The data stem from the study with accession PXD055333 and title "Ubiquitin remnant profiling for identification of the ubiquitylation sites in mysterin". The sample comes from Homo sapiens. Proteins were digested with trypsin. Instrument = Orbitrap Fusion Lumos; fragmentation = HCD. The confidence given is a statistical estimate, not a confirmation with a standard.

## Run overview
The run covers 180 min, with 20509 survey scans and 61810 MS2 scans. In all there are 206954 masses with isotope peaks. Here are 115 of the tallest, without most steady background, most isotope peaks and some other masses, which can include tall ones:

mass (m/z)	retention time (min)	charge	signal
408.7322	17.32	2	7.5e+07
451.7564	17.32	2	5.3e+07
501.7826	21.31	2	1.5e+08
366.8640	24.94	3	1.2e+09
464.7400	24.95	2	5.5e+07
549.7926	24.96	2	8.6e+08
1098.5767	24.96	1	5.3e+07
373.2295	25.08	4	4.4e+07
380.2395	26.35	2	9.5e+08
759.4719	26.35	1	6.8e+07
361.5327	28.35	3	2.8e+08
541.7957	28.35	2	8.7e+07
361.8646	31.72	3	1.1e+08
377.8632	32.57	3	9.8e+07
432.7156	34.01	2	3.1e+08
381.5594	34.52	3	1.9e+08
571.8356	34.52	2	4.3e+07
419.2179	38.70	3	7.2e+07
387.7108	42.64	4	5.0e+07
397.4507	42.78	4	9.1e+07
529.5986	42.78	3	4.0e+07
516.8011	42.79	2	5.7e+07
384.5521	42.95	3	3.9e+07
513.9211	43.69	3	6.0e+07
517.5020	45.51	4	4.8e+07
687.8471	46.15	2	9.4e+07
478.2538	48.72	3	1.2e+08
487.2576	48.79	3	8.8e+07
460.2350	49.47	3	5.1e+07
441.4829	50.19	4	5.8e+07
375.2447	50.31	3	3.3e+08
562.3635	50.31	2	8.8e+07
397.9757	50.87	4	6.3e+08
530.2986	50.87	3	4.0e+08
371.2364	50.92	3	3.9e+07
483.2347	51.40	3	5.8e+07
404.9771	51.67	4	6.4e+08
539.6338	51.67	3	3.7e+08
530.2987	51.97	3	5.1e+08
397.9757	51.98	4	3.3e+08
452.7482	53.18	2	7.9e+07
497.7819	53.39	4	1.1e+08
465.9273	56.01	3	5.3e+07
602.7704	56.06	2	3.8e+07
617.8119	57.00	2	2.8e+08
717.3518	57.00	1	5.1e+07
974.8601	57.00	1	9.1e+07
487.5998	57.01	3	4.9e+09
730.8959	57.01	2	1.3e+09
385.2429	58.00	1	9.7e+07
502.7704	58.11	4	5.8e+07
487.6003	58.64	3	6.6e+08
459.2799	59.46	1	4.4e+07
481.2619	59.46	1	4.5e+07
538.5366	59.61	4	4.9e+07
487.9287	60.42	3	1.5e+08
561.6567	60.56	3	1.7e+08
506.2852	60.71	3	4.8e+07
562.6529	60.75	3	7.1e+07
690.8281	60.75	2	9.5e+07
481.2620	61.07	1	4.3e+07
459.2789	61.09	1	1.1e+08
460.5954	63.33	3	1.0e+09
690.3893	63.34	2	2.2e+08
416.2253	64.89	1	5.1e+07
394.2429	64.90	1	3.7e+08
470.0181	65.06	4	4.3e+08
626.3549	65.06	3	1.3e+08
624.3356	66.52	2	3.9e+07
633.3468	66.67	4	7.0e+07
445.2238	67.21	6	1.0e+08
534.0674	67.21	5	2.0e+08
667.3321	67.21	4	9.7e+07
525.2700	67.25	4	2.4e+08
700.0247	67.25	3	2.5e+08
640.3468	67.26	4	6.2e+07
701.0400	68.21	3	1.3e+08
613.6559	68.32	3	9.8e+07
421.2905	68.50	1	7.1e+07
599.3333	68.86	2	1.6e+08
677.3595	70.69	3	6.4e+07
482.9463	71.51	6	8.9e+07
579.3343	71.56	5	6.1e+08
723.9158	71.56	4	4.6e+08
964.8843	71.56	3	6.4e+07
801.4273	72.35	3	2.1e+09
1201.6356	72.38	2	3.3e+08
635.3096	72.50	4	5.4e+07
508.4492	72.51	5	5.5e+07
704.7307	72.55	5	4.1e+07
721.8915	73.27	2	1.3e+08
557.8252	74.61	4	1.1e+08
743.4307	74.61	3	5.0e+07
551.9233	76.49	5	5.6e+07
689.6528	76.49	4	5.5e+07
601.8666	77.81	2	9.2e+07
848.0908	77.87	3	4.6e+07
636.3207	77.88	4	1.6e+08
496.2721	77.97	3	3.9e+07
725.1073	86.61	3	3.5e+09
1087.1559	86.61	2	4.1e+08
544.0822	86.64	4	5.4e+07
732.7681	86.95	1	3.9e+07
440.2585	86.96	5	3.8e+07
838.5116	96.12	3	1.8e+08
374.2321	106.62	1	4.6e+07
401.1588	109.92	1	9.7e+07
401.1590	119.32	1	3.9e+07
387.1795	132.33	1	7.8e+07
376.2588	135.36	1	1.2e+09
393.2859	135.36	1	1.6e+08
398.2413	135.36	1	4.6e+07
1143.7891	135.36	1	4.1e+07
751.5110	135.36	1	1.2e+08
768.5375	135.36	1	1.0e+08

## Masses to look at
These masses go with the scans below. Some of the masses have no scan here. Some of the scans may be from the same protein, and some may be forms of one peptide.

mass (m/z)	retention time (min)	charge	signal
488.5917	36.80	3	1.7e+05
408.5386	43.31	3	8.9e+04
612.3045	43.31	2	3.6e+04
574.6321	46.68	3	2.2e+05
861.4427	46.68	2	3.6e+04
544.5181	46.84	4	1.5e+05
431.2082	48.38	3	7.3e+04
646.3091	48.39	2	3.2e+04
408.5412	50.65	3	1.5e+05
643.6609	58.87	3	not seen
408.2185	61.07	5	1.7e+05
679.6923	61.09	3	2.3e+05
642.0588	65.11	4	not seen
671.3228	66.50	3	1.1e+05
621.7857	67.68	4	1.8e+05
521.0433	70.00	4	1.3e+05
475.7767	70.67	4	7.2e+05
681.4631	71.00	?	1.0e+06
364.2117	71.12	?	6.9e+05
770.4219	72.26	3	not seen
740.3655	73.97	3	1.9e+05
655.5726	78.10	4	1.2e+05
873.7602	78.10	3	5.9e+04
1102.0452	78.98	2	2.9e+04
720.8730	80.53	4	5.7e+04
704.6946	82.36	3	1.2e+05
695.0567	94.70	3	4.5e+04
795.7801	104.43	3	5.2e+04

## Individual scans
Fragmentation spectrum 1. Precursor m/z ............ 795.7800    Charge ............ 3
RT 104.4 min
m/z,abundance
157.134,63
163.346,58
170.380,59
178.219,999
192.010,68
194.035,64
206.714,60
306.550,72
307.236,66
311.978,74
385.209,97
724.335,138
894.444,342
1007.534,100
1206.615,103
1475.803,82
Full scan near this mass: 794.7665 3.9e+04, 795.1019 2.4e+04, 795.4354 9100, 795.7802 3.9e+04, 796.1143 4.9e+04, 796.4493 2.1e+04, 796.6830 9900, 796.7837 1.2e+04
Best candidate: ALEALVAK[+114.0429]GLVQALGLSNFNSR
Confidence: 90%
Source protein: Aldo-keto reductase family 1 member A1 (AKR1A1, P14550)
Fragment ions: y6 (724.335) | y8 (894.444) | y9 (1007.534) | y11 (1206.615) | y14 (1475.803) | b4 (385.209) | a2 (157.134)

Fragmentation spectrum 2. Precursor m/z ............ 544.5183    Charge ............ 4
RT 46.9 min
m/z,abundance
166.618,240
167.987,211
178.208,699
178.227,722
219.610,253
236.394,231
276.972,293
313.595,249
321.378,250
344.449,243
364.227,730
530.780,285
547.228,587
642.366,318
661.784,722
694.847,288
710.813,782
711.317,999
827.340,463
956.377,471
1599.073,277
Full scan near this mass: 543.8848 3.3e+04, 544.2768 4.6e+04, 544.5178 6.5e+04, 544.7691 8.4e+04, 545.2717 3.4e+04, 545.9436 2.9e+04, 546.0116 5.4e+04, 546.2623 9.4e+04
Best candidate: K[+114.0429]AEKAIVVEHEEFESC[+57.0215]R
Confidence: 60%
Alternatives: KAEK[+114.0429]AIVVEHEEFESC[+57.0215]R (confidence 25%)
The site of the modification is ambiguous.
Source protein: Centriole and centriolar satellite protein OFD1 (OFD1, O75665)
Fragment ions under the best match: y6 (827.340) | y7 (956.377) | y8++ (547.228) | y11++ (710.813) | b5 (642.366) | y11++ M+1 (711.317)

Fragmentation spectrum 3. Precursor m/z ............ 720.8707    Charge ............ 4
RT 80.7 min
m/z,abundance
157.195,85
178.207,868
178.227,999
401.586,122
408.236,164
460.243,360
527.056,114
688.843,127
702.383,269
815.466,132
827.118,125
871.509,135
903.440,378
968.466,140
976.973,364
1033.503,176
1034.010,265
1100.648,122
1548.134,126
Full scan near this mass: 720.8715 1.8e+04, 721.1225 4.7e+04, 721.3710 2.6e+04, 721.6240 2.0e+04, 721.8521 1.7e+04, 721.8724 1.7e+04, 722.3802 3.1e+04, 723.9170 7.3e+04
Best candidate: KSLPEEDVAEIQHAEEFLIK[+114.0429]PESK
Confidence: 60%
Alternatives: none of these (confidence 40%)
Source protein: H/ACA ribonucleoprotein complex subunit DKC1 (DKC1, O60832), if the peptide is right
Fragment ions: y4 (460.243) | y5 (702.383) | y6 (815.466) | y6++ (408.236) | b16++ (903.440) | b17++ (976.973) | b18++ (1033.503) | b17-NH3++ (968.466) | b18++ M+1 (1034.010)

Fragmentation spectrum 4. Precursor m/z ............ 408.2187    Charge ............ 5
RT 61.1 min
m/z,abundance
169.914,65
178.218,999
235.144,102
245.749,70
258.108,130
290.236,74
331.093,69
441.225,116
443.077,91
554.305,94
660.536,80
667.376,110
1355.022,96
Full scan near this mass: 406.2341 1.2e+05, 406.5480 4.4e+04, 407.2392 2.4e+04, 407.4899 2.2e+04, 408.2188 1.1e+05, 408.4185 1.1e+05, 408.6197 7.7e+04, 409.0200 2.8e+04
Best candidate: AADEIEKEK[+114.0429]ELLIHER
Confidence: 45%
Alternatives: AADEIEK[+114.0429]EKELLIHER (confidence 45%)
The site of the modification is ambiguous.
Source protein: Ubiquitin thioesterase otulin (OTULIN, Q96BN8)
Fragment ions under the best match: y3 (441.225) | y4 (554.305) | y5 (667.376) | b3 (258.108)

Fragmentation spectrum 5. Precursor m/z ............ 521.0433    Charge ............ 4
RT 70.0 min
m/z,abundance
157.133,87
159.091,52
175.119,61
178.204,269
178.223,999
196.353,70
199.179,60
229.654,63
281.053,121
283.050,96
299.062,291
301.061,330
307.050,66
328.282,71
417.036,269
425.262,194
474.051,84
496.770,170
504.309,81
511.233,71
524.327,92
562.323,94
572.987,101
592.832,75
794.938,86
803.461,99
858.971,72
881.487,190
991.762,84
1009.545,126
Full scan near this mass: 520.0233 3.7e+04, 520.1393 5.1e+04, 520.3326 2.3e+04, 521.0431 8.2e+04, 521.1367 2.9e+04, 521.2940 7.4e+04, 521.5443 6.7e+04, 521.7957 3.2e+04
Best candidate: IAYQQK[+114.0429]LLQEDLVHIR
Confidence: 90%
Source protein: Pleckstrin homology domain-containing family A member 7 (PLEKHA7, Q6IQ23)
Fragment ions: y1 (175.119) | y3 (425.262) | y4 (524.327) | y7 (881.487) | y8 (1009.545) | y12++ (803.461) | y12-NH3++ (794.938) | y13-NH3++ (858.971) | a2 (157.133)

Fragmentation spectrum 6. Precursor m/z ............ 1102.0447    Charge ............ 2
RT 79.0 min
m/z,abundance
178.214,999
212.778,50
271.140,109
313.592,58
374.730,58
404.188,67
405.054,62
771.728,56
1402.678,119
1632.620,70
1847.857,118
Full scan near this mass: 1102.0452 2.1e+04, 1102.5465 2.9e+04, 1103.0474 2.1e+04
Best candidate: LK[+114.0429]WMQSELNVEEVVNDR
Confidence: 60%
Alternatives: none of these (confidence 40%)
Source protein: Protein MIX23 (MIX23, Q4VC31), if the peptide is right
Fragment ions: y3 (404.188) | y12 (1402.678) | y15 (1847.857)

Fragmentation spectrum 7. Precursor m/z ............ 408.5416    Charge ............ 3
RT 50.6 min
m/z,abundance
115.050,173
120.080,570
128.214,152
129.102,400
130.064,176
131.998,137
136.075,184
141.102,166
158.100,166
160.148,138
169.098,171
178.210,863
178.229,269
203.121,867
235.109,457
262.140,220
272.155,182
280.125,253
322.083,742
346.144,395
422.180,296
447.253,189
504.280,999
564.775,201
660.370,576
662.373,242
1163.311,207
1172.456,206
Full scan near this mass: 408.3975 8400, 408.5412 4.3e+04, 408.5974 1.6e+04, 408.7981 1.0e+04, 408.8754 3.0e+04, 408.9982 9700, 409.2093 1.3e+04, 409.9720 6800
Best candidate: MVDFAGVK[+114.0429]DK
Confidence: 90%
Source protein: Catechol O-methyltransferase (COMT, P21964)
Fragment ions: y2 (262.140) | y3 (504.280) | y5 (660.370) | b3 (346.144) | y1-H2O (129.102) | a2 (203.121) | imm(F) (120.080)

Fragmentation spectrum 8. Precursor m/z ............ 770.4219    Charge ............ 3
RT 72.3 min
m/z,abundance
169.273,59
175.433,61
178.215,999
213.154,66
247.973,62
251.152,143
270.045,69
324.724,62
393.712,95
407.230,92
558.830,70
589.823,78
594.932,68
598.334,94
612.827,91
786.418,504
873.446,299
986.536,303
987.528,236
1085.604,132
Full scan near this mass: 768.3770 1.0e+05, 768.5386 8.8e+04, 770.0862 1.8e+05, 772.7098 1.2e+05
Best candidate: LHLQK[+114.0429]INDFVLSPGPQPYK with an M+1 precursor
Confidence: 90%
Source protein: Eukaryotic translation initiation factor 2A (EIF2A, Q9BY44)
Fragment ions: y3 (407.230) | y7 (786.418) | y7++ (393.712) | y8 (873.446) | y9 (986.536) | y10 (1085.604) | b2 (251.152) | int QK[+114.0429]IN (598.334)

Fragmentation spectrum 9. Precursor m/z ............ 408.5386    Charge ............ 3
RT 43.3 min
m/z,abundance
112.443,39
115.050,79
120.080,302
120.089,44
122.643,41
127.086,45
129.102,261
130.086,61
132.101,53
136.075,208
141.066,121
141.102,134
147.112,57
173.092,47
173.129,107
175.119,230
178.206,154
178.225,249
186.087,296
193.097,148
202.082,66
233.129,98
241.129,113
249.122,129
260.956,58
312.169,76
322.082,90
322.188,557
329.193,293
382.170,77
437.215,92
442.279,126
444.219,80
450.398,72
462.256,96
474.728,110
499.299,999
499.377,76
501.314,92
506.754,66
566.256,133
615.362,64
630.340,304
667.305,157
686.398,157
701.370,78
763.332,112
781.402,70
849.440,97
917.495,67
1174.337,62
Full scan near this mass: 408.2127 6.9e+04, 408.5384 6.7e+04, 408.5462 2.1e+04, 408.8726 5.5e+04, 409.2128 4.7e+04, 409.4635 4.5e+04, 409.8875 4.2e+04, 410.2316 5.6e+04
Best candidate: NSK[+114.0429]ITEDFR
Confidence: 99%
Source protein: Acyl-CoA 6-desaturase (FADS2, O95864)
Fragment ions: y1 (175.119) | y2 (322.188) | y3 (437.215) | y4 (566.256) | y5 (667.305) | b2 (202.082) | b3 (444.219) | imm(F) (120.080)

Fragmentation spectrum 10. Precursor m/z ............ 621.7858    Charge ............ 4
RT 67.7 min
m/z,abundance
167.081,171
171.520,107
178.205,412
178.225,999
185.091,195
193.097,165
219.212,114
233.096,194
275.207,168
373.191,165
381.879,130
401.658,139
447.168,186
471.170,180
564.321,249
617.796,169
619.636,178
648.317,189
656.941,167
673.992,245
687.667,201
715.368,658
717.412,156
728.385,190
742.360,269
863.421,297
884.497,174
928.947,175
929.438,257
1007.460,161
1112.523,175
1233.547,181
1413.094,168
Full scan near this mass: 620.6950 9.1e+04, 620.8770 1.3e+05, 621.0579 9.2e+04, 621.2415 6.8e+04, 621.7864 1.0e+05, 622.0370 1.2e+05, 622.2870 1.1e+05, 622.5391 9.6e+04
Best candidate: EMFGYMK[+114.0429]LHPEDFPEEDKK
Confidence: 99%
Source protein: NADH dehydrogenase [ubiquinone] 1 subunit C2 (NDUFC2, O95298)
Fragment ions: y2 (275.207) | y5 (648.317) | y6++ (373.191) | y8 (1007.460) | y10 (1233.547) | y12++ (742.360) | y13++ (863.421) | y14++ (928.947) | y14+++ (619.636) | y15+++ (673.992) | y17++ (1112.523) | b4-H2O (447.168) | a2 (233.096) | int PEED (471.170)

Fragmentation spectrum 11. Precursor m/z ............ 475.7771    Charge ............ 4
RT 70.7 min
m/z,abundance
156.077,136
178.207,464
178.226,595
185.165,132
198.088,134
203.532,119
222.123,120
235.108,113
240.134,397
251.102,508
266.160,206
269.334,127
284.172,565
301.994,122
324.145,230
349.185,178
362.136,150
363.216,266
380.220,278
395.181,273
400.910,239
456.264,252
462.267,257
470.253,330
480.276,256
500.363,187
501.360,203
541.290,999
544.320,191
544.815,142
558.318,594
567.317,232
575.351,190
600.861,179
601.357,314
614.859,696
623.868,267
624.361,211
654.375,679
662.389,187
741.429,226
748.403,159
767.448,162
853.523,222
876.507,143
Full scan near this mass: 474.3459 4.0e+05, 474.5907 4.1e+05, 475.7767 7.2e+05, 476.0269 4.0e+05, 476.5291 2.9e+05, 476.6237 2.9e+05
Best candidate: EKKPLKFDFLLAWHK
Confidence: 90%
Source protein: Ribonuclease P protein subunit p40 (RPP40, O75818)
Fragment ions: y2 (284.172) | y3 (470.253) | y4 (541.290) | y5 (654.375) | y6 (767.448) | b9++ (567.317) | b10++ (623.868) | y2-H2O (266.160) | b2-H2O (240.134) | b7-H2O (853.523) | b9-H2O++ (558.318) | b10-H2O++ (614.859) | int WH (324.145) | int AWH (395.181) | int PLKFDF (748.403)

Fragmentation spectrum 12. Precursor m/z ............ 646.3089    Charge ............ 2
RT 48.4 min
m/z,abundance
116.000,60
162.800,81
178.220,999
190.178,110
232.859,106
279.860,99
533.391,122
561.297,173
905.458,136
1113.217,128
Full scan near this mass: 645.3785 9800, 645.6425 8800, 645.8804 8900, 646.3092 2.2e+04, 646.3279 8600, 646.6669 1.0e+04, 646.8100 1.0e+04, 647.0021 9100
Best candidate: EWAMNVGDK[+114.0429]K
Confidence: 50%
Alternatives: EWAMNVGDKK[+114.0429] (confidence 5%); none of these (confidence 45%)
The site of the modification is ambiguous.
Source protein: Catechol O-methyltransferase (COMT, P21964), if the peptide is right
Fragment ions under the best match: y4 (561.297) | y7 (905.458)

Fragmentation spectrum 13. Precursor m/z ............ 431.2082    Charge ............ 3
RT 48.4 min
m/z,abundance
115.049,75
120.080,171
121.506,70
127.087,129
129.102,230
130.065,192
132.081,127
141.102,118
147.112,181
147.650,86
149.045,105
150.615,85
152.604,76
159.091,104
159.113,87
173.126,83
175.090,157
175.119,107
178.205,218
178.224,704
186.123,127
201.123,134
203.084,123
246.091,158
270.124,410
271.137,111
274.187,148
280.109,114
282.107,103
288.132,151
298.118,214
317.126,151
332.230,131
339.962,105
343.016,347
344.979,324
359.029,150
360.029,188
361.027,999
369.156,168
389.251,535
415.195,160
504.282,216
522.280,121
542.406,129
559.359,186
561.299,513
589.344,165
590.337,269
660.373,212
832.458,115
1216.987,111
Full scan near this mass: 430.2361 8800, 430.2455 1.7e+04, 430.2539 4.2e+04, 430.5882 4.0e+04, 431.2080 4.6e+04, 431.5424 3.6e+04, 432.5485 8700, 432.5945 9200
Best candidate: EWAMNVGDK[+114.0429]K
Confidence: 99%
Source protein: Catechol O-methyltransferase (COMT, P21964)
Fragment ions: y1 (147.112) | y2 (389.251) | y3 (504.282) | y4 (561.299) | y5 (660.373) | y1-H2O (129.102) | b2-H2O (298.118) | b3-H2O (369.156) | a2 (288.132) | int AMN (317.126) | int GDK[+114.0429] (415.195) | imm(W) (159.091)

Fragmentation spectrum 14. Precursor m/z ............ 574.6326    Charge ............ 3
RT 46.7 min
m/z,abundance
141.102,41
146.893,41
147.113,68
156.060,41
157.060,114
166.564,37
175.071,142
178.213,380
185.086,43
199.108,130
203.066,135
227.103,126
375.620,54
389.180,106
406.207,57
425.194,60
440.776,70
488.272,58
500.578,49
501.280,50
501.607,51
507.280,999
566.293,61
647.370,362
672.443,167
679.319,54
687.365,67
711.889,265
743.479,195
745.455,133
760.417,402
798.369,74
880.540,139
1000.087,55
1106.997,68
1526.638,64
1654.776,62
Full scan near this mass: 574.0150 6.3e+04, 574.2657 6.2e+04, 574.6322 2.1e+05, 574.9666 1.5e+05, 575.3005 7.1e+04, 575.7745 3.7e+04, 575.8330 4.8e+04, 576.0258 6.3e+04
Best candidate: SDPEGENIHAGLLK[+114.0429]K
Confidence: 90%
Alternatives: SDPEGENIHAGLLKK[+114.0429] (confidence 5%)
The site of the modification is ambiguous.
Source protein: Pyridoxal-dependent decarboxylase domain-containing protein 1 (PDXDC1, Q6P996)
Fragment ions under the best match: y1 (147.113) | y5 (672.443) | y6 (743.479) | y7 (880.540) | y7++ (440.776) | y11++ (647.370) | y12++ (711.889) | y13++ (760.417) | y13+++ (507.280) | b2 (203.066) | a2 (175.071)

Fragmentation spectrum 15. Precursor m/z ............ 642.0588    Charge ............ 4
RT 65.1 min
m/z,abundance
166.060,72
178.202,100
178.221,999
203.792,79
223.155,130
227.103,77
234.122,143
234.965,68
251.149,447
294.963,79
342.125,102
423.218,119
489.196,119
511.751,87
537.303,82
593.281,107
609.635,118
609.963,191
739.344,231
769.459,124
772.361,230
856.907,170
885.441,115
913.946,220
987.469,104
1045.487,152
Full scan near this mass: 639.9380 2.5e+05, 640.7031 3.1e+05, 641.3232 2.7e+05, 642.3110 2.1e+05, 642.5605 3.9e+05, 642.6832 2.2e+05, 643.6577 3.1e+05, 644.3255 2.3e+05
Best candidate: LHPEDFPEEDKK[+114.0429]TYGEIFEK
Confidence: 45%
Alternatives: LHPEDFPEEDK[+114.0429]KTYGEIFEK (confidence 40%)
The site of the modification is ambiguous.
Source protein: NADH dehydrogenase [ubiquinone] 1 subunit C2 (NDUFC2, O95298)
Fragment ions under the best match: y3 (423.218) | y7 (885.441) | y14++ (913.946) | y14+++ (609.635) | y15++ (987.469) | y18+++ (772.361) | b2 (251.149) | b6 (739.344) | y13-NH3++ (856.907) | a2 (223.155) | int PE (227.103) | int PEDF (489.196)

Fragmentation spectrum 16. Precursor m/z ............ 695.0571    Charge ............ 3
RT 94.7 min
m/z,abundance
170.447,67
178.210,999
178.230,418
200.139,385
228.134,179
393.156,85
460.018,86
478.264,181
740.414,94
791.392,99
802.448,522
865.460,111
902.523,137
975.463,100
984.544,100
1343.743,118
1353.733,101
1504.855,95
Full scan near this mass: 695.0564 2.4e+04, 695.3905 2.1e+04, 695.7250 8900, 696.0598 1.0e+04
Best candidate: NINIGDISIK[+114.0429]VPNLPSFK
Confidence: 60%
Alternatives: none of these (confidence 40%)
Source protein: AP-3 complex subunit sigma-1 (AP3S1, Q92572), if the peptide is right
Fragment ions: y4 (478.264) | y7 (802.448) | y11 (1343.743) | b2 (228.134) | a2 (200.139)

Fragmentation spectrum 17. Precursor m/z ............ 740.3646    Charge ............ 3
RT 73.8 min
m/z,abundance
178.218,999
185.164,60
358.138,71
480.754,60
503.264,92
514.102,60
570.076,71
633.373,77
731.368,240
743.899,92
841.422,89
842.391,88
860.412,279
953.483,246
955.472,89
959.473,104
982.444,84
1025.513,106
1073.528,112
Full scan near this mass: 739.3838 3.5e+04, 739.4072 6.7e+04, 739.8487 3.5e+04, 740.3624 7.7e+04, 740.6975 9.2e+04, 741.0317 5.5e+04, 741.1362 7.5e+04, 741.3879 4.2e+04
Best candidate: LK[+114.0429]WM[+15.9949]QSELNVEEVVNDR
Confidence: 90%
Source protein: Protein MIX23 (MIX23, Q4VC31)
Fragment ions: y4 (503.264) | y6 (731.368) | y7 (860.412) | y8 (959.473) | y9 (1073.528) | y7-H2O (842.391)

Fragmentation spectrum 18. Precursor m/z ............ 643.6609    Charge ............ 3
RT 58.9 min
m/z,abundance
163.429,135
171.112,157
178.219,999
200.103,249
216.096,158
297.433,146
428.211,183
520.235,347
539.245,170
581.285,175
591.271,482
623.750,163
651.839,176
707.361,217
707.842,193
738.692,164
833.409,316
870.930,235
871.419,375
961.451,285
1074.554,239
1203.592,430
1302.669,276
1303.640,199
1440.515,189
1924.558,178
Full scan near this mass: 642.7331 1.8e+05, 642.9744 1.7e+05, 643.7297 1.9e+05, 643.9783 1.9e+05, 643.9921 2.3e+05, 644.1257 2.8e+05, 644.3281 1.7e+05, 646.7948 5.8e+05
Best candidate: GIQEAQVELQK[+114.0429]ASEER
Confidence: 99%
Source protein: Pyridoxal-dependent decarboxylase domain-containing protein 1 (PDXDC1, Q6P996)
Fragment ions: y4 (520.235) | y5 (591.271) | y6 (833.409) | y7 (961.451) | y8 (1074.554) | y9 (1203.592) | y10 (1302.669) | y10++ (651.839) | b2 (171.112) | b4 (428.211) | y11-NH3++ (707.361) | y14-H2O++ (870.930) | y14-NH3++ (871.419) | int AQ (200.103)

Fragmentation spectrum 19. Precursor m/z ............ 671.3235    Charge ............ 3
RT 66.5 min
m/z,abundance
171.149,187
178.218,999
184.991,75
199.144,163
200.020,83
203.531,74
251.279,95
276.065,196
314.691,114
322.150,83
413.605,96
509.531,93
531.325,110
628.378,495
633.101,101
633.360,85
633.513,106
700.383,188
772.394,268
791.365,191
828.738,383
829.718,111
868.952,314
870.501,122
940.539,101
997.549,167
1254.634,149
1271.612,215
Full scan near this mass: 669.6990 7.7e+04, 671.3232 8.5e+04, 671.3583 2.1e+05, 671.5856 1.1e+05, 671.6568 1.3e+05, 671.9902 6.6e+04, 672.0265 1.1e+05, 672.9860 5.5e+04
Best candidate: DC[+57.0215]PSGQLDAAGFQK[+114.0429]IYK
Confidence: 60%
Alternatives: DC[+57.0215]PSGQLDAAGFQKIYK[+114.0429] (confidence 30%)
The site of the modification is ambiguous.
Source protein: Neuronal calcium sensor 1 (NCS1, P62166)
Fragment ions under the best match: y7 (997.549) | y10 (1254.634) | y15++ (868.952) | b2 (276.065)

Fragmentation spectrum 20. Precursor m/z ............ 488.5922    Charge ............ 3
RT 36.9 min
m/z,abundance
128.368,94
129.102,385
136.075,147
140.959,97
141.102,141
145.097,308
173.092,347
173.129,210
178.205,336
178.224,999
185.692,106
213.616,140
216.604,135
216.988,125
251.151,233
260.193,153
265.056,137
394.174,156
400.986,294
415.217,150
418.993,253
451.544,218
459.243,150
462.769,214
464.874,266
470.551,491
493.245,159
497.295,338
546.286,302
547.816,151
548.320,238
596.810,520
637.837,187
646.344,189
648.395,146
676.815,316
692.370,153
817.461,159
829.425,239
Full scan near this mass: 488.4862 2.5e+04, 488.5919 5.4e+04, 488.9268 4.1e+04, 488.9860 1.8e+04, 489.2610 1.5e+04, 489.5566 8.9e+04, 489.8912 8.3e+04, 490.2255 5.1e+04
Best candidate: TAVYSLHK[+114.0429]SSTR
Confidence: 90%
Source protein: rRNA N(6)-adenosine-methyltransferase METTL5 (METTL5, Q9NRN9)
Fragment ions: y5 (692.370) | y6 (829.425) | y6++ (415.217) | y9++ (596.810) | y10++ (646.344) | b2 (173.092) | y10-NH3++ (637.837) | a2 (145.097) | imm(Y) (136.075)

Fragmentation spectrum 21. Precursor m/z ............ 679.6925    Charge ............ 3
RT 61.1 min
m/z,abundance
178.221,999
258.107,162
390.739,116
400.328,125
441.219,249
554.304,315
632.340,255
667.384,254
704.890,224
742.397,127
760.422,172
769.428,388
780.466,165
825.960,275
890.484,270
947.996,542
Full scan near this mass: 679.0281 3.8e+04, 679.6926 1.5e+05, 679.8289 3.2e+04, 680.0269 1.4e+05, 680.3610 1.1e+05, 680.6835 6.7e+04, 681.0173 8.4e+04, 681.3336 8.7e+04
Best candidate: AADEIEK[+114.0429]EKELLIHER
Confidence: 65%
Alternatives: AADEIEKEK[+114.0429]ELLIHER (confidence 35%)
The site of the modification is ambiguous.
Source protein: Ubiquitin thioesterase otulin (OTULIN, Q96BN8)
Fragment ions under the best match: y3 (441.219) | y4 (554.304) | y5 (667.384) | y6 (780.466) | y6++ (390.739) | y10++ (704.890) | y11++ (769.428) | y12++ (825.960) | y13++ (890.484) | y14++ (947.996) | b3 (258.107) | b12++ (742.397) | y11-H2O++ (760.422)

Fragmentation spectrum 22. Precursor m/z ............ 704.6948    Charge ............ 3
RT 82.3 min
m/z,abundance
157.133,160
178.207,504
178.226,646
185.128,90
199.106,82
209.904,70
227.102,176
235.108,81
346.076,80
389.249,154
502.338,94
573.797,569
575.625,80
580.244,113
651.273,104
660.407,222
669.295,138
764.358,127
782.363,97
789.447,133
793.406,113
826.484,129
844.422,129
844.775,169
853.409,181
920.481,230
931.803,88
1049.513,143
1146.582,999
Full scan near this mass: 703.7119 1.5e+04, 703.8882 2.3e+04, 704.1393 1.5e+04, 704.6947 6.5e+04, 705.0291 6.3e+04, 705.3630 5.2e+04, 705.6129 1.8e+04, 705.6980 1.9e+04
Best candidate: LASFYEAAIPEMESAIK[+114.0429]K
Confidence: 98%
Source protein: Activating signal cointegrator 1 complex subunit 2 (ASCC2, Q9H1I8)
Fragment ions: y2 (389.249) | y3 (502.338) | y5 (660.407) | y6 (789.447) | y7 (920.481) | y8 (1049.513) | y9 (1146.582) | y9++ (573.797) | b2 (185.128) | b7 (782.363) | b8 (853.409) | b7-H2O (764.358) | a2 (157.133) | int PE-CO (199.106) | int PE (227.102) | int SF (235.108)

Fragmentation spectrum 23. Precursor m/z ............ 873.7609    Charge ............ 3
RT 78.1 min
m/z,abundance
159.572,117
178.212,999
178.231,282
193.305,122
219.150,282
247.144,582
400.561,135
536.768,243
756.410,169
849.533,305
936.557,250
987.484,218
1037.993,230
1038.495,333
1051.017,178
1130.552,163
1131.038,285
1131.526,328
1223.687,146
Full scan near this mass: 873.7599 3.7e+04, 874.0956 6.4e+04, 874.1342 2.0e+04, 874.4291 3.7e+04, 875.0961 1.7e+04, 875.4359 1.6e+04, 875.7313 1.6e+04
Best candidate: VFIWTC[+57.0215]DDASSNTWSPK[+114.0429]LLHK
Confidence: 85%
Alternatives: none of these (confidence 15%)
Source protein: Protein SEC13 homolog (SEC13, P55735)
Fragment ions: y6 (849.533) | y7 (936.557) | y9 (1223.687) | y12++ (756.410) | b2 (247.144) | a2 (219.150)

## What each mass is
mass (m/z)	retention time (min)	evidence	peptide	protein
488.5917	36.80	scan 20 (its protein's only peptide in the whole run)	TAVYSLHK[+114.0429]SSTR	METTL5 (rests on one peptide)
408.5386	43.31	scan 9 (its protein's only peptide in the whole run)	NSK[+114.0429]ITEDFR	FADS2 (rests on one peptide)
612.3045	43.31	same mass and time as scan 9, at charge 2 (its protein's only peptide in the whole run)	NSK[+114.0429]ITEDFR	FADS2 (rests on one peptide)
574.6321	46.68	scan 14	SDPEGENIHAGLLK[+114.0429]K (site uncertain)	PDXDC1
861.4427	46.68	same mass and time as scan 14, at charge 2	SDPEGENIHAGLLK[+114.0429]K (site uncertain)	PDXDC1
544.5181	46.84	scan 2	K[+114.0429]AEKAIVVEHEEFESC[+57.0215]R (site uncertain)	OFD1
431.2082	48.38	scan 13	EWAMNVGDK[+114.0429]K	COMT
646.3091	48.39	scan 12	EWAMNVGDK[+114.0429]K (uncertain)	COMT, if the peptide is right
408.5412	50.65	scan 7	MVDFAGVK[+114.0429]DK	COMT
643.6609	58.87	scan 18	GIQEAQVELQK[+114.0429]ASEER	PDXDC1
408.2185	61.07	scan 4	AADEIEKEK[+114.0429]ELLIHER (site uncertain)	OTULIN
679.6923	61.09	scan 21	AADEIEK[+114.0429]EKELLIHER (site uncertain)	OTULIN
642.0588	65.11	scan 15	LHPEDFPEEDKK[+114.0429]TYGEIFEK (site uncertain)	NDUFC2
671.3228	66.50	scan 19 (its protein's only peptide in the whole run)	DC[+57.0215]PSGQLDAAGFQK[+114.0429]IYK (site uncertain)	NCS1 (rests on one peptide)
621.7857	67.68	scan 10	EMFGYMK[+114.0429]LHPEDFPEEDKK	NDUFC2
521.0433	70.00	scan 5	IAYQQK[+114.0429]LLQEDLVHIR	PLEKHA7
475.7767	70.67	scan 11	EKKPLKFDFLLAWHK	RPP40
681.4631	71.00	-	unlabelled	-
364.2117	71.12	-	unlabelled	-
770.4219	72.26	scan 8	LHLQK[+114.0429]INDFVLSPGPQPYK with an M+1 precursor	EIF2A
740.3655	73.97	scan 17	LK[+114.0429]WM[+15.9949]QSELNVEEVVNDR	MIX23
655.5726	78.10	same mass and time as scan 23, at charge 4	VFIWTC[+57.0215]DDASSNTWSPK[+114.0429]LLHK	SEC13
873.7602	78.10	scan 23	VFIWTC[+57.0215]DDASSNTWSPK[+114.0429]LLHK	SEC13
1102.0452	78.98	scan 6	LK[+114.0429]WMQSELNVEEVVNDR (uncertain)	MIX23, if the peptide is right
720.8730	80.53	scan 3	KSLPEEDVAEIQHAEEFLIK[+114.0429]PESK (uncertain)	DKC1, if the peptide is right
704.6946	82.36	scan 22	LASFYEAAIPEMESAIK[+114.0429]K	ASCC2
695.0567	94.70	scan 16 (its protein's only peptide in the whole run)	NINIGDISIK[+114.0429]VPNLPSFK (uncertain)	AP3S1, if the peptide is right (rests on one peptide)
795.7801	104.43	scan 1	ALEALVAK[+114.0429]GLVQALGLSNFNSR	AKR1A1

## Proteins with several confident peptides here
- Scans 7 and 13: 2 peptides of Catechol O-methyltransferase (COMT, P21964). These scans cover residues 87-96 and 152-161 of its 271 residues. Scan 12 may belong here too.
- Scans 10 and 15: 2 peptides of NADH dehydrogenase [ubiquinone] 1 subunit C2 (NDUFC2, O95298). These scans cover residues 88-114 of its 119 residues.
- Scans 14 and 18: 2 peptides of Pyridoxal-dependent decarboxylase domain-containing protein 1 (PDXDC1, Q6P996). These scans cover residues 537-551 and 616-631 of its 788 residues.